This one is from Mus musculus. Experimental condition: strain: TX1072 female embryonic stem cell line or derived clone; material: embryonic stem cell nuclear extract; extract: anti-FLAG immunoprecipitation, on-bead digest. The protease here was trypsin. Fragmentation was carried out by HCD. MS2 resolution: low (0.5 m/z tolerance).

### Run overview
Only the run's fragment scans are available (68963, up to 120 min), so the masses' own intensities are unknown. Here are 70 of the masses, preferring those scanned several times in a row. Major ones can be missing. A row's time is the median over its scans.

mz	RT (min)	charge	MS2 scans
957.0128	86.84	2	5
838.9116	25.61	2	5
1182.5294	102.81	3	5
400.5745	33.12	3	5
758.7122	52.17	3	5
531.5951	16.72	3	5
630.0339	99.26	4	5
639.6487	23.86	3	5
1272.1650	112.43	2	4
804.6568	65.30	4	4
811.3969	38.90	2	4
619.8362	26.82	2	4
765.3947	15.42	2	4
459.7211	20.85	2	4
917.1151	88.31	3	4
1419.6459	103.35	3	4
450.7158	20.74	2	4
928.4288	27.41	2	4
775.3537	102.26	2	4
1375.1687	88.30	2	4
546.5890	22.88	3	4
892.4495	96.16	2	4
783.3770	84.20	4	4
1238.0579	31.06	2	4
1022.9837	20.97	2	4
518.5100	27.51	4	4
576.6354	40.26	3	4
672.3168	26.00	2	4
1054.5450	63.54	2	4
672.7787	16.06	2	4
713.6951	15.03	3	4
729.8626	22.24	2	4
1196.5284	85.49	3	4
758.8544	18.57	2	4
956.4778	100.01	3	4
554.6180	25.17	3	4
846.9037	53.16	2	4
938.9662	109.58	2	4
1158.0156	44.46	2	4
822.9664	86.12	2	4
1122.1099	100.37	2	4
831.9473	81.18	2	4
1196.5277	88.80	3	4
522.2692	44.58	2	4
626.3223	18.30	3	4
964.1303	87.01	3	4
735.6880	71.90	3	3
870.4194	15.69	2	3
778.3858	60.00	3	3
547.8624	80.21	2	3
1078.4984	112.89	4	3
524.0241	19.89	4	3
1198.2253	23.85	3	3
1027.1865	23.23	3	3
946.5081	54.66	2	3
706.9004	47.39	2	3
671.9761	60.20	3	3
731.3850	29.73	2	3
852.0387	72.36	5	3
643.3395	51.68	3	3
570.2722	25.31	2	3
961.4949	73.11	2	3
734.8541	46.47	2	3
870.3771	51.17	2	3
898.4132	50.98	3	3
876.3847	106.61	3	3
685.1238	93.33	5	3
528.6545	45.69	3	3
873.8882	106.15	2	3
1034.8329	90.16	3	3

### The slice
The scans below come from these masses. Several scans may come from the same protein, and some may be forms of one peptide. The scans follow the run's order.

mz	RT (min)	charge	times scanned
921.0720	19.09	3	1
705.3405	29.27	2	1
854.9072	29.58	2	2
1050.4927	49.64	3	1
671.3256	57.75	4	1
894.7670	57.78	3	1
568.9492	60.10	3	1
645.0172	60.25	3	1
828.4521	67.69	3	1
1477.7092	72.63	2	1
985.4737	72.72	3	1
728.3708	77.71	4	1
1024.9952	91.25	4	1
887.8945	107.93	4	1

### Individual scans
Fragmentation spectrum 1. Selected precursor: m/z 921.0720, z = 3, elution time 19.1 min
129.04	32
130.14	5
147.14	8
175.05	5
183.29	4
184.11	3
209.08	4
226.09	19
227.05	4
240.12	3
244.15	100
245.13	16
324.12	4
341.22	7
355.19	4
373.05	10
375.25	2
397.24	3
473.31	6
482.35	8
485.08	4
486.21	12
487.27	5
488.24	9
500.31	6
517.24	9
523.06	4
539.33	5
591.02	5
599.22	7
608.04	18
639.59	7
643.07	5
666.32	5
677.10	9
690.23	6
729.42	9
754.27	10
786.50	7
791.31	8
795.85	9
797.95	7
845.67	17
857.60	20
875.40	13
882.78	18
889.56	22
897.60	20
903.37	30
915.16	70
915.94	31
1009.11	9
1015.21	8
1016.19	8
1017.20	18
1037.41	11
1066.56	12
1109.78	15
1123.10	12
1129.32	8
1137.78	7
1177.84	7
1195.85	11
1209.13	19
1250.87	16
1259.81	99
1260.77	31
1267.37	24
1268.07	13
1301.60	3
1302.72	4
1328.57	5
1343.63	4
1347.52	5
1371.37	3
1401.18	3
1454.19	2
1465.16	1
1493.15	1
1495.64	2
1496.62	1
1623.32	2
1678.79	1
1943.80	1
Fragment annotation:
m/z 147.14: y1
m/z 517.24: y5
m/z 729.42: y7
m/z 1301.60: y13
m/z 786.50: y16²⁺
m/z 1137.78: y22²⁺
m/z 882.78: y25³⁺
m/z 373.05: b3
m/z 488.24: b4
m/z 690.23: b6
m/z 1017.20: b19²⁺
m/z 1123.10: b21²⁺
m/z 129.04: y1-H2O
m/z 341.22: y3-H2O
m/z 500.31: y5-NH3
m/z 355.19: b3-H2O
m/z 226.09: b2-H2O or y2-H2O
m/z 244.15: y2 or b2
m/z 1259.81: y24²⁺ or b24²⁺
Shortlist:
1. DKEDSDELEEGRGAVSEGEPDTGDPK (confidence 99%)
From: REST corepressor 2 (Rcor2, Q8C796)

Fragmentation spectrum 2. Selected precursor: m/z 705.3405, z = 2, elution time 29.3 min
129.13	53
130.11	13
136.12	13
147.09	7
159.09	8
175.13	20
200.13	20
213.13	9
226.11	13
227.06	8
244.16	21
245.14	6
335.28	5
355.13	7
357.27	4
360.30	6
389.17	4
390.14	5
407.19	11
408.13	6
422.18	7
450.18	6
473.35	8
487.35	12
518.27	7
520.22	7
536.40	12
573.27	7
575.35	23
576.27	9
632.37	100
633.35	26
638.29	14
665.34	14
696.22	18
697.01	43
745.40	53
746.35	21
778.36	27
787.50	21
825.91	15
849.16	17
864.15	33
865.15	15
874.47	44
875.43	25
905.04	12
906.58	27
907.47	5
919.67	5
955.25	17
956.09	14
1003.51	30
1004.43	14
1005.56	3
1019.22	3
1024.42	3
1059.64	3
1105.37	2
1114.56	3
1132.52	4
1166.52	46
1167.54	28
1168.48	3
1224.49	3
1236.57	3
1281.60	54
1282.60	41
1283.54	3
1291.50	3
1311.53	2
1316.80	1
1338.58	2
Fragment annotation:
m/z 175.13: y1
m/z 575.35: y5
m/z 632.37: y6
m/z 745.40: y7
m/z 874.47: y8
m/z 1003.51: y9
m/z 1166.52: y10
m/z 1281.60: y11
m/z 244.16: b2
m/z 407.19: b3
m/z 536.40: b4
m/z 665.34: b5
m/z 778.36: b6
m/z 1132.52: b10
m/z 226.11: b2-H2O
m/z 389.17: b3-H2O
m/z 390.14: b3-NH3
m/z 518.27: b4-H2O
m/z 1114.56: b10-H2O
m/z 696.22: precursor-H2O²⁺
m/z 136.12: imm. Y
m/z 576.27: y5+i
m/z 633.35: y6+i
m/z 746.35: y7+i
m/z 875.43: y8+i
m/z 1004.43: y9+i
m/z 1167.54: y10+i
m/z 1282.60: y11+i
Shortlist:
1. KDYEEIGPSICR (confidence 99%)
From: Actin-related protein 3 (Actr3, Q99JY9)

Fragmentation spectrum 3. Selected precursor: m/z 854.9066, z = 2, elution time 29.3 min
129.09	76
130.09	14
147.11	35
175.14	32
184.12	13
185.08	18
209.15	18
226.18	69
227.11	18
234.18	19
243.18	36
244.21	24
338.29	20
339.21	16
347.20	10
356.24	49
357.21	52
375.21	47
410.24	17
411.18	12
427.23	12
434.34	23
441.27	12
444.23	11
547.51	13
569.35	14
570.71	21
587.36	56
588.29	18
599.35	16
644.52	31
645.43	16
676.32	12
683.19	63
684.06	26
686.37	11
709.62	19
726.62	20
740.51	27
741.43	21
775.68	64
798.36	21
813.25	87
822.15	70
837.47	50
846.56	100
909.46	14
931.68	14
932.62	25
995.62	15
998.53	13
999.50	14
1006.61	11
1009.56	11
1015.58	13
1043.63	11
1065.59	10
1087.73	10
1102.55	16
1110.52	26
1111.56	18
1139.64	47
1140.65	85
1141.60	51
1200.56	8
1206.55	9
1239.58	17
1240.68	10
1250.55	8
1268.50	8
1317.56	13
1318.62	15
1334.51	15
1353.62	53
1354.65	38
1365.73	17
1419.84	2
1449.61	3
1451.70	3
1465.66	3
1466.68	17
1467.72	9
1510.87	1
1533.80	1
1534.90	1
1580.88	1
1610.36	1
Fragment annotation:
m/z 147.11: y1
m/z 234.18: y2
m/z 347.20: y3
m/z 434.34: y4
m/z 547.51: y5
m/z 676.32: y6
m/z 995.62: y9
m/z 1110.52: y10
m/z 1239.58: y11
m/z 1353.62: y12
m/z 1466.68: y13
m/z 798.36: y14²⁺
m/z 243.18: b2
m/z 356.24: b3
m/z 599.35: b5
m/z 129.09: y1-H2O
m/z 1449.61: y13-NH3
m/z 226.18: b2-NH3
m/z 338.29: b3-H2O
m/z 686.37: a6
m/z 1111.56: y10+i
m/z 1240.68: y11+i
m/z 1354.65: y12+i
m/z 1467.72: y13+i
Shortlist:
1. NKINEDCTDELSLSK (confidence 99%)
From: Dual specificity protein kinase TTK (Ttk, P35761)

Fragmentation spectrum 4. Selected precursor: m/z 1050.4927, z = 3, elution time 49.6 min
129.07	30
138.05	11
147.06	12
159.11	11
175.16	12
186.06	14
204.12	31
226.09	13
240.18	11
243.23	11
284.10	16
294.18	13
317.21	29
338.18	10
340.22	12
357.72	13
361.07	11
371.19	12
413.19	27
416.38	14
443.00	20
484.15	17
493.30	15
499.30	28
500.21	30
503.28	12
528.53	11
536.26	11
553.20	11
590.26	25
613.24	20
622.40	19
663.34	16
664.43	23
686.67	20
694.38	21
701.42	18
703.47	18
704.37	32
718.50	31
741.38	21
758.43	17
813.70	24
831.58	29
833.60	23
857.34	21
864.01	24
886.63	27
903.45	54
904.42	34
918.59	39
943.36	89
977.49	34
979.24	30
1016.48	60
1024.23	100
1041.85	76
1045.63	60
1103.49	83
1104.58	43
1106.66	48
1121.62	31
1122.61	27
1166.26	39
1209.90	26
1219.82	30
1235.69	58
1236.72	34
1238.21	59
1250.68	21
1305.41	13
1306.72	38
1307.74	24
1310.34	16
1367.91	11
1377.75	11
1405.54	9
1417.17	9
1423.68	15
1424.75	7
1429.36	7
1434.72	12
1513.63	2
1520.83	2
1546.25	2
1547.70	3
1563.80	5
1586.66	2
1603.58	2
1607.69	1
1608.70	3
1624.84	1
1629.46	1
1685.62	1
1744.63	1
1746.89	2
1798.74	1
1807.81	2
Fragment annotation:
m/z 147.06: y1
m/z 204.12: y2
m/z 317.21: y3
m/z 159.11: y3²⁺
m/z 416.38: y4
m/z 590.26: y6
m/z 718.50: y7
m/z 831.58: y8
m/z 918.59: y9
m/z 1106.66: y11
m/z 1235.69: y12
m/z 1306.72: y13
m/z 1434.72: y14
m/z 1563.80: y15
m/z 1024.23: y20²⁺
m/z 903.45: b10
m/z 1016.48: b11
m/z 1103.49: b12
m/z 758.43: b16²⁺
m/z 1586.66: b17
m/z 1367.91: b28²⁺
m/z 1417.17: b29²⁺
m/z 129.07: y1-H2O
m/z 701.42: y7-NH3
m/z 1746.89: y17-NH3
m/z 503.28: y5 or y10²⁺
m/z 904.42: b10+i
m/z 1104.58: b12+i
m/z 1236.72: y12+i
m/z 1307.74: y13+i
Shortlist:
1. MSHSSSGSAALSPGEEAEQAETSSIQSSVLGK (confidence 99%)
From: Transcription factor SPT20 homolog (Supt20h, Q7TT00)

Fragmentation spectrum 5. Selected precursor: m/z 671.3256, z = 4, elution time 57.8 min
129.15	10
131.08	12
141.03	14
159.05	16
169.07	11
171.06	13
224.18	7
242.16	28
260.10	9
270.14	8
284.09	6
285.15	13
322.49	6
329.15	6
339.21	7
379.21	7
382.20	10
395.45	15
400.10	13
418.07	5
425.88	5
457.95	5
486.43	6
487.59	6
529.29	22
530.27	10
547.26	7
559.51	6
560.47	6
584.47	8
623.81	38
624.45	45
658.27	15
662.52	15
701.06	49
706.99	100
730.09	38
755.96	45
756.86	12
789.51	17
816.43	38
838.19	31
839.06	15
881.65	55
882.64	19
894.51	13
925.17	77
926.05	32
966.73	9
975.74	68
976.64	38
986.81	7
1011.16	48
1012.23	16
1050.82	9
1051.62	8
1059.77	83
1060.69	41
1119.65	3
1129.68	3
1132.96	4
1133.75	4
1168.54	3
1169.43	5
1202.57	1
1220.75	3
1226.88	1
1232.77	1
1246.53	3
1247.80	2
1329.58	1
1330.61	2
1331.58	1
Fragment annotation:
m/z 486.43: y4
m/z 789.51: y6
m/z 395.45: y6²⁺
m/z 623.81: y9²⁺
m/z 730.09: y11²⁺
m/z 838.19: y13²⁺
m/z 881.65: y14²⁺
m/z 925.17: y15²⁺
m/z 975.74: y16²⁺
m/z 1011.16: y17²⁺
m/z 1059.77: y18²⁺
m/z 706.99: y18³⁺
m/z 755.96: y19³⁺
m/z 1168.54: y20²⁺
m/z 260.10: b3
m/z 662.52: b7
m/z 129.15: y1-H2O
m/z 966.73: y16-H2O²⁺
m/z 1050.82: y18-H2O²⁺
m/z 141.03: b2-H2O
m/z 242.16: b3-H2O
m/z 329.15: b4-H2O
m/z 400.10: b5-H2O
m/z 547.26: b6-H2O
m/z 816.43: b9-H2O
m/z 131.08: a2
Shortlist:
1. GTTSAFPATSSSEPDWRDFRPLEK (confidence 99%)
From: APC membrane recruitment protein 1 (Amer1, Q7TS75)

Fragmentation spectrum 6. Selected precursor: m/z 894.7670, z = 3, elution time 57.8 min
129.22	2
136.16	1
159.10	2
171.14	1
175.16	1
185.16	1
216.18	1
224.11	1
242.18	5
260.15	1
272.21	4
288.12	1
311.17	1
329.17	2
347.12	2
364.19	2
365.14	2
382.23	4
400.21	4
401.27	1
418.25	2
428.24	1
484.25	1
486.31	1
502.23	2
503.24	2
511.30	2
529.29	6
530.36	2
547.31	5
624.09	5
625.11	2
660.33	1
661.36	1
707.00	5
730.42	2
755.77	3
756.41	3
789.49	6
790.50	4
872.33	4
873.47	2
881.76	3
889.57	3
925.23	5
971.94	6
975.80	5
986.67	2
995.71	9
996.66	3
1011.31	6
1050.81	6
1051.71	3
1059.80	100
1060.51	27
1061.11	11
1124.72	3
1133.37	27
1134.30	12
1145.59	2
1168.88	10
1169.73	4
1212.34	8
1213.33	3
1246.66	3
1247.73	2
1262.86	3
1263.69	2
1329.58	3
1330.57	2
The same neutral mass as scan 5, at another charge and at about the same time. The peaks in common include that scan's y6, y15²⁺, y16²⁺, y17²⁺, y18²⁺ and y20²⁺.
Fragment annotation:
m/z 789.49: y6
m/z 1060.51: y8
m/z 1246.66: y9
m/z 925.23: y15²⁺
m/z 975.80: y16²⁺
m/z 1011.31: y17²⁺
m/z 1059.80: y18²⁺
m/z 1133.37: y19²⁺
m/z 1168.88: y20²⁺
m/z 1212.34: y21²⁺
m/z 1262.86: y22²⁺
m/z 418.25: b5
m/z 242.18: b3-H2O
m/z 400.21: b5-H2O
m/z 547.31: b6-H2O
m/z 401.27: b5-H2O+i
m/z 790.50: y6+i
m/z 1247.73: y9+i
Shortlist:
1. GTTSAFPATSSSEPDWRDFRPLEK (confidence 99%)
From: APC membrane recruitment protein 1 (Amer1, Q7TS75)

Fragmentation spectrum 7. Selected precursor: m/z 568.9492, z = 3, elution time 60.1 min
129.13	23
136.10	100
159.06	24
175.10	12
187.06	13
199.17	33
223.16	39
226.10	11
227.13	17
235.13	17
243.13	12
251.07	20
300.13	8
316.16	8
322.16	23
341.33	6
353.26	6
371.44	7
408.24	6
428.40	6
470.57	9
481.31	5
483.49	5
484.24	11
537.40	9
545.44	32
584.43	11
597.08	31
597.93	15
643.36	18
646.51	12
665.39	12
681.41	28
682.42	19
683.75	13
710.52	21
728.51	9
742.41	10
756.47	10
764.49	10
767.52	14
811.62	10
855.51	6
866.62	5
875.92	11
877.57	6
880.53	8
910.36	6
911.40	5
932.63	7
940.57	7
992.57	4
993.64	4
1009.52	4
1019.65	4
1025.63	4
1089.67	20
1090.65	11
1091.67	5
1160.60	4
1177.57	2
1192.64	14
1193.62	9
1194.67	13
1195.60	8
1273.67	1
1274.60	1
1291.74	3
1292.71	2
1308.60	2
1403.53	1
Fragment annotation:
m/z 408.24: y3
m/z 537.40: y4
m/z 665.39: y5
m/z 764.49: y6
m/z 877.57: y7
m/z 992.57: y8
m/z 1089.67: y9
m/z 545.44: y9²⁺
m/z 1192.64: y10
m/z 597.08: y10²⁺
m/z 1291.74: y11
m/z 646.51: y11²⁺
m/z 251.07: b2
m/z 129.13: y1-H2O
m/z 243.13: y2-H2O
m/z 223.16: a2
m/z 136.10: imm. Y
m/z 1090.65: y9+i
m/z 1193.62: y10+i
m/z 1292.71: y11+i
Shortlist:
1. YSYVCPDLVKEFNK (confidence 99%)
From: Actin-related protein 3 (Actr3, Q99JY9)

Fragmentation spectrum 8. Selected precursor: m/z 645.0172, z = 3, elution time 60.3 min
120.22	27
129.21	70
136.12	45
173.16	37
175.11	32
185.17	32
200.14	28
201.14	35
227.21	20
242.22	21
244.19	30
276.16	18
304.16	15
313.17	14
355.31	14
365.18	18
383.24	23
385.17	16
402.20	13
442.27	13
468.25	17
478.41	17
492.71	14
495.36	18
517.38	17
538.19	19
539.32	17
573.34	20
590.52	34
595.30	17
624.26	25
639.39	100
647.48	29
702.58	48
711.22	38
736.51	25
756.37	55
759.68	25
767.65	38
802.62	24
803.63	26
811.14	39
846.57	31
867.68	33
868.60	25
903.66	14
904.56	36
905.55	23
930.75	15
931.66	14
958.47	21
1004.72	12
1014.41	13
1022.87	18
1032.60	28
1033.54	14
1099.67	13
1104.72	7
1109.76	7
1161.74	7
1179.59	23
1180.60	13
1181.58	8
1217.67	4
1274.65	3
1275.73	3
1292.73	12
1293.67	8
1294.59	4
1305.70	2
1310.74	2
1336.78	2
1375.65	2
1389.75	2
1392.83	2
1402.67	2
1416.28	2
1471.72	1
Fragment annotation:
m/z 175.11: y1
m/z 304.16: y2
m/z 402.20: y6²⁺
m/z 904.56: y7
m/z 1032.60: y8
m/z 1179.59: y9
m/z 590.52: y9²⁺
m/z 1292.73: y10
m/z 711.22: y11²⁺
m/z 767.65: y12²⁺
m/z 811.14: y13²⁺
m/z 867.68: y14²⁺
m/z 200.14: b2
m/z 313.17: b3
m/z 1161.74: y9-H2O
m/z 1274.65: y10-H2O
m/z 1275.73: y10-NH3
m/z 383.24: b4-NH3
m/z 495.36: b5-H2O
m/z 736.51: b7-H2O
m/z 442.27: b8-H2O²⁺
m/z 639.39: precursor-H2O³⁺
m/z 120.22: imm. F
m/z 905.55: y7+i
m/z 1033.54: y8+i
m/z 1180.60: y9+i
m/z 1293.67: y10+i
Shortlist:
1. QALSLQLFQTEEKIER (confidence 99%)
From: Zinc finger CCCH-type with G patch domain-containing protein (Zgpat, Q8VDM1)

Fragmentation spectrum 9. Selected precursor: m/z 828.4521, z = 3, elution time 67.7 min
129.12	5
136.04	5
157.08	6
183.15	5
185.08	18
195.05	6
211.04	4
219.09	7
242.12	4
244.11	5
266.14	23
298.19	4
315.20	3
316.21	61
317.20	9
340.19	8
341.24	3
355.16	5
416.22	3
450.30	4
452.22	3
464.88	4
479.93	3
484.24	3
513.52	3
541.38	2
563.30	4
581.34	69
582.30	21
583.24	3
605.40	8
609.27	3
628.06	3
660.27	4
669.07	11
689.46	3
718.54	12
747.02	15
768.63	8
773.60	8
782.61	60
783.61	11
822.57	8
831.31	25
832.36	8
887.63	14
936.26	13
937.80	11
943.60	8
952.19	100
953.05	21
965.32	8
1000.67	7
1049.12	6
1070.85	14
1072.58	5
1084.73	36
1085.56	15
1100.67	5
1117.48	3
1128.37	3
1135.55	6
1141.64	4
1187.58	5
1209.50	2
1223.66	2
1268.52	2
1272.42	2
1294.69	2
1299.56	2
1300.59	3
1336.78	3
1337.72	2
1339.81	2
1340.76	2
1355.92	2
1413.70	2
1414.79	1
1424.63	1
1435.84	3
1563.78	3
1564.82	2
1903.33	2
Fragment annotation:
m/z 219.09: y2
m/z 316.21: y3
m/z 484.24: y5
m/z 581.34: y6
m/z 452.22: b4
m/z 416.22: b8²⁺
m/z 464.88: b9²⁺
m/z 513.52: b10²⁺
m/z 1223.66: b12
m/z 1336.78: b13
m/z 669.07: b13²⁺
m/z 1435.84: b14
m/z 718.54: b14²⁺
m/z 747.02: b15²⁺
m/z 1563.78: b16
m/z 782.61: b16²⁺
m/z 887.63: b18²⁺
m/z 952.19: b19²⁺
m/z 1000.67: b20²⁺
m/z 1049.12: b21²⁺
m/z 1084.73: b22²⁺
m/z 298.19: y3-H2O
m/z 563.30: y6-H2O
m/z 266.14: b5-H2O²⁺
m/z 773.60: b16-H2O²⁺
m/z 831.31: b8 or b17²⁺
m/z 582.30: y6+i
m/z 1337.72: b13+i
m/z 1564.82: b16+i
Shortlist:
1. HSARPGPQPPPTLVGAPLEPPAPSL (confidence 99%)
From: REST corepressor 2 (Rcor2, Q8C796)

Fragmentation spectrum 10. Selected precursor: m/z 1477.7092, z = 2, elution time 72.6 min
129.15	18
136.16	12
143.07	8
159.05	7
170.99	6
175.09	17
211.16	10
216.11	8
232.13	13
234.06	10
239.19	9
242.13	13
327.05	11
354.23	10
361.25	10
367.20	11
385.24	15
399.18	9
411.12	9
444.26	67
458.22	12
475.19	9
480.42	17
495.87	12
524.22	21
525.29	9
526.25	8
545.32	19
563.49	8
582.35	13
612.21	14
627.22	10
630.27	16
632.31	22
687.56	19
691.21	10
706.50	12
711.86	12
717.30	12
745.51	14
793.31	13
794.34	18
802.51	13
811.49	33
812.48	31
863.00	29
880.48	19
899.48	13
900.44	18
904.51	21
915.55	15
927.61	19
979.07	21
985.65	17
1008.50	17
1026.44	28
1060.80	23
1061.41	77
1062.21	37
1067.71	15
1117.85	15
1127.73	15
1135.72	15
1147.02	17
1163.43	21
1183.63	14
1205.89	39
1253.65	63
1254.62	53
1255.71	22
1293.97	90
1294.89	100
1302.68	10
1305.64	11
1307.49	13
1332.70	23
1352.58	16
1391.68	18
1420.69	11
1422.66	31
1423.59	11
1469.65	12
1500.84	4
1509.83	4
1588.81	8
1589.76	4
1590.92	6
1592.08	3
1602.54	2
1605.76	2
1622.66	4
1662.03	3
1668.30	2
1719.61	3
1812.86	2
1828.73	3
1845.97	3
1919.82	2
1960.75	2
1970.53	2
Fragment annotation:
m/z 234.06: y2
m/z 444.26: y4
m/z 545.32: y5
m/z 632.31: y6
m/z 745.51: y7
m/z 1332.70: y12
m/z 239.19: b2
m/z 354.23: b3
m/z 411.12: b4
m/z 524.22: b5
m/z 811.49: b8
m/z 1026.44: b10
m/z 1622.66: b16
m/z 1205.89: b23²⁺
m/z 129.15: y1-H2O
m/z 216.11: y2-H2O
m/z 793.31: b8-H2O
m/z 794.34: b8-NH3
m/z 880.48: b9-H2O
m/z 1008.50: b10-H2O
m/z 1163.43: b12-NH3
m/z 1605.76: b16-NH3
m/z 211.16: a2
m/z 525.29: b5+i
Shortlist:
1. THDGLSEASQGPEDVVIEETDLSTPLSK (confidence 90%)
From: APC membrane recruitment protein 1 (Amer1, Q7TS75)

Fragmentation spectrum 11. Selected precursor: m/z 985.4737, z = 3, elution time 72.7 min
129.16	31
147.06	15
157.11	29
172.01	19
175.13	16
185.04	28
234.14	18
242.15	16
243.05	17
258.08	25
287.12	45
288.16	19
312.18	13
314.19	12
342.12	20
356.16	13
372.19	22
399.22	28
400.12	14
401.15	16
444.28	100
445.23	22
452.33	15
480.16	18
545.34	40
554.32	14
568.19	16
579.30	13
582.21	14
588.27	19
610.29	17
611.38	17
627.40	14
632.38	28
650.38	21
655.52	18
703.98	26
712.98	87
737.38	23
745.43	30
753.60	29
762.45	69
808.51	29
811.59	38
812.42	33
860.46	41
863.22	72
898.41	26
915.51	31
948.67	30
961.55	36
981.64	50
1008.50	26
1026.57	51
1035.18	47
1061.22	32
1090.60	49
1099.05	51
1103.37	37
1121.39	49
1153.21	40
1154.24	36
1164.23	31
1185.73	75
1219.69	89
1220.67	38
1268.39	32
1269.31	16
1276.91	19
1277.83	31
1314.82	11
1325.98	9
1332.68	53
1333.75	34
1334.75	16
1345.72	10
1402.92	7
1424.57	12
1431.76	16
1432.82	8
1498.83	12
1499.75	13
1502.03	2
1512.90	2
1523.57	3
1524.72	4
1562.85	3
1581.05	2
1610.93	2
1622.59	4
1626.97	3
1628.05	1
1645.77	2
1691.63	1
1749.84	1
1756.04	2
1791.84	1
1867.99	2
The same neutral mass as scan 10, at another charge and at about the same time. The peaks in common include that scan's b10, b16, y2, y4, y5, y6, y7 and y12.
Fragment annotation:
m/z 147.06: y1
m/z 234.14: y2
m/z 444.28: y4
m/z 545.34: y5
m/z 632.38: y6
m/z 745.43: y7
m/z 860.46: y8
m/z 961.55: y9
m/z 1090.60: y10
m/z 1219.69: y11
m/z 610.29: y11²⁺
m/z 1332.68: y12
m/z 1431.76: y13
m/z 1645.77: y15
m/z 898.41: b9
m/z 1026.57: b10
m/z 655.52: b13²⁺
m/z 1424.57: b14
m/z 712.98: b14²⁺
m/z 1523.57: b15
m/z 762.45: b15²⁺
m/z 1622.59: b16
m/z 129.16: y1-H2O
m/z 1512.90: y14-H2O
m/z 1008.50: b10-H2O
m/z 703.98: b14-H2O²⁺
m/z 753.60: b15-H2O²⁺
m/z 1153.21: b22-H2O²⁺
m/z 445.23: y4+i
m/z 1220.67: y11+i
m/z 1333.75: y12+i
m/z 1432.82: y13+i
Shortlist:
1. THDGLSEASQGPEDVVIEETDLSTPLSK (confidence 99%)
From: APC membrane recruitment protein 1 (Amer1, Q7TS75)

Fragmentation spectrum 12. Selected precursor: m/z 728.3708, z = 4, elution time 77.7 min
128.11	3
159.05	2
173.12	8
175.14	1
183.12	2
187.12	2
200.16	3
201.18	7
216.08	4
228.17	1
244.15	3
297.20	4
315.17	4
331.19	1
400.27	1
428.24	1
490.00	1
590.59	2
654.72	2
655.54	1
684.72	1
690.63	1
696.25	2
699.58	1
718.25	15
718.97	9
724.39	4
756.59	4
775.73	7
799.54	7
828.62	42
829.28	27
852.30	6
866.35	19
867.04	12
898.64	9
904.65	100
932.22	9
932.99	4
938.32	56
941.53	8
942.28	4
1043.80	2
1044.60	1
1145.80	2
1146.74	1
Fragment annotation: none made
Shortlist: no reliable match

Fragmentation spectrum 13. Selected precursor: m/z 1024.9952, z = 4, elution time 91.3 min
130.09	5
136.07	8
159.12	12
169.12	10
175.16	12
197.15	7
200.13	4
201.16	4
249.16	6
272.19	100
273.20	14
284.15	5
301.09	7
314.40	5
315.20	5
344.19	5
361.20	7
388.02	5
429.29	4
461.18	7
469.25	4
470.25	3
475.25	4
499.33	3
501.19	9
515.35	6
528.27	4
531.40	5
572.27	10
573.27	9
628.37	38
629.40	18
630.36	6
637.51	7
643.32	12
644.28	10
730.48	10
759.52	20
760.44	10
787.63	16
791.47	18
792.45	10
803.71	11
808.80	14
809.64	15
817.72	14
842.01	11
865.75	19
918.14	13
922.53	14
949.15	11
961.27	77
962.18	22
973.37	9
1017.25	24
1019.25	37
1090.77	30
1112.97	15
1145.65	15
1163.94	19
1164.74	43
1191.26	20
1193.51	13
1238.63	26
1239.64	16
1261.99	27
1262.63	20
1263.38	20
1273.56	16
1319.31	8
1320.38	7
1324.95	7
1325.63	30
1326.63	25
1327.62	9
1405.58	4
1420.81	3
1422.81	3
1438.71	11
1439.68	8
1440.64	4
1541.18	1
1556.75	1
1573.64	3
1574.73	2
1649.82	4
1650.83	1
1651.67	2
Fragment annotation:
m/z 175.16: y1
m/z 272.19: y2
m/z 515.35: y4
m/z 961.27: y16²⁺
m/z 1090.77: y18²⁺
m/z 1163.94: y19²⁺
m/z 809.64: y20³⁺
m/z 1261.99: y21²⁺
m/z 842.01: y21³⁺
m/z 1319.31: y22²⁺
m/z 1145.65: b10
m/z 1273.56: b11
m/z 637.51: b11²⁺
m/z 730.48: b12²⁺
m/z 1573.64: b13
m/z 787.63: b13²⁺
m/z 1193.51: b20²⁺
m/z 628.37: b11-H2O²⁺
m/z 1556.75: b13-NH3
m/z 249.16: a2
m/z 136.07: imm. Y
m/z 159.12: imm. W
m/z 1574.73: b13+i
Shortlist:
1. YINFEHNVAGQWNPVFMQPLPEEEIVIRDDQDPR at M+1 (confidence 25%)
2. YINFEHNVAGQWNPVFMQ(+0.98)PLPEEEIVIRDDQDPR (confidence 5%)
3. YINFEHNVAGQWN(+0.98)PVFMQPLPEEEIVIRDDQDPR (confidence 5%)
4. anything else (confidence 65%)
From: Nuclear pore complex protein Nup160 (Nup160, Q9Z0W3), if the peptide is right

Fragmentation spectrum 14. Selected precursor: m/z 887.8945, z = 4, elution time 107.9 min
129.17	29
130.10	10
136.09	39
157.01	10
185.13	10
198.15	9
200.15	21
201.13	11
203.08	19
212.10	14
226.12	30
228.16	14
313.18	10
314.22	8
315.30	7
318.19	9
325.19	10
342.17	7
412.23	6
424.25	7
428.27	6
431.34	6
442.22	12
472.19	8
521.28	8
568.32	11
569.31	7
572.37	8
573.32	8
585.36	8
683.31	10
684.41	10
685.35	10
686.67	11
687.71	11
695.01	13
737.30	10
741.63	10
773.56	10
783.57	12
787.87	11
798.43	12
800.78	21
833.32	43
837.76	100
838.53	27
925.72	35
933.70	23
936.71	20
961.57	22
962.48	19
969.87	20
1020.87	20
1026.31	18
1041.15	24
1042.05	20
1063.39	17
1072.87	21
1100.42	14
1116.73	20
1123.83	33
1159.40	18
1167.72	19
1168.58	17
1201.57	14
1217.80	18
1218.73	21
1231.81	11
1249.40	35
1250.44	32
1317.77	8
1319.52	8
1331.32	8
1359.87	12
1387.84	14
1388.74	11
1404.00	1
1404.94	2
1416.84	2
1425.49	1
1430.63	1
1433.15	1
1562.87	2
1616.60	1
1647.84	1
Fragment annotation:
m/z 318.19: y3
m/z 431.34: y4
m/z 568.32: y5
m/z 683.31: y6
m/z 342.17: y6²⁺
m/z 472.19: y8²⁺
m/z 800.78: y14²⁺
m/z 203.08: b2
m/z 428.27: b4
m/z 1430.63: b13
m/z 925.72: b17²⁺
m/z 129.17: y1-H2O
m/z 185.13: b2-H2O
m/z 136.09: imm. Y
Shortlist:
1. TTPQS(-18.01)EM(+15.99)GGYYCNVCDCVVKDSINFLDHINGK (confidence 45%)
2. TTPQSE(-18.01)M(+15.99)GGYYCNVCDCVVKDSINFLDHINGK (confidence 40%)
3. anything else (confidence 15%)
The peaks do not settle the modification site.
From: Zinc finger matrin-type protein 2 (Zmat2, Q9CPW7)

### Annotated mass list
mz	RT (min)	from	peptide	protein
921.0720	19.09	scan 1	DKEDSDELEEGRGAVSEGEPDTGDPK	Rcor2
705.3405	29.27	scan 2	KDYEEIGPSICR	Actr3
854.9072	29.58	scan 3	NKINEDCTDELSLSK	Ttk
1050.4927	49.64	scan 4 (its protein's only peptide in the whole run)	MSHSSSGSAALSPGEEAEQAETSSIQSSVLGK	Supt20h (rests on one peptide)
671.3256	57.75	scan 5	GTTSAFPATSSSEPDWRDFRPLEK	Amer1
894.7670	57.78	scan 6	GTTSAFPATSSSEPDWRDFRPLEK	Amer1
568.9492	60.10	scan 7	YSYVCPDLVKEFNK	Actr3
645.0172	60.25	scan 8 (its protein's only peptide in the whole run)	QALSLQLFQTEEKIER	Zgpat (rests on one peptide)
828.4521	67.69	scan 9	HSARPGPQPPPTLVGAPLEPPAPSL	Rcor2
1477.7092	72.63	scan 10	THDGLSEASQGPEDVVIEETDLSTPLSK	Amer1
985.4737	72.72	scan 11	THDGLSEASQGPEDVVIEETDLSTPLSK	Amer1
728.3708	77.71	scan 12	no label	-
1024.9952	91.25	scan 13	YINFEHNVAGQWNPVFMQPLPEEEIVIRDDQDPR at M+1 (only a guess)	Nup160, if the peptide is right
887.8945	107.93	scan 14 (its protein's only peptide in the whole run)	TTPQS(-18.01)EM(+15.99)GGYYCNVCDCVVKDSINFLDHINGK (site uncertain)	Zmat2 (rests on one peptide)

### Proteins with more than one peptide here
- Scans 1 and 9: 2 peptides of REST corepressor 2 (Rcor2, Q8C796). These scans cover residues 198-223 and 499-523 of its 523 residues.
- Scans 2 and 7: 2 peptides of Actin-related protein 3 (Actr3, Q99JY9). These scans cover residues 231-244 and 398-409 of its 418 residues.
- Scans 5, 6, 10 and 11: 2 peptides of APC membrane recruitment protein 1 (Amer1, Q7TS75). These scans cover residues 95-122 and 684-707 of its 1132 residues.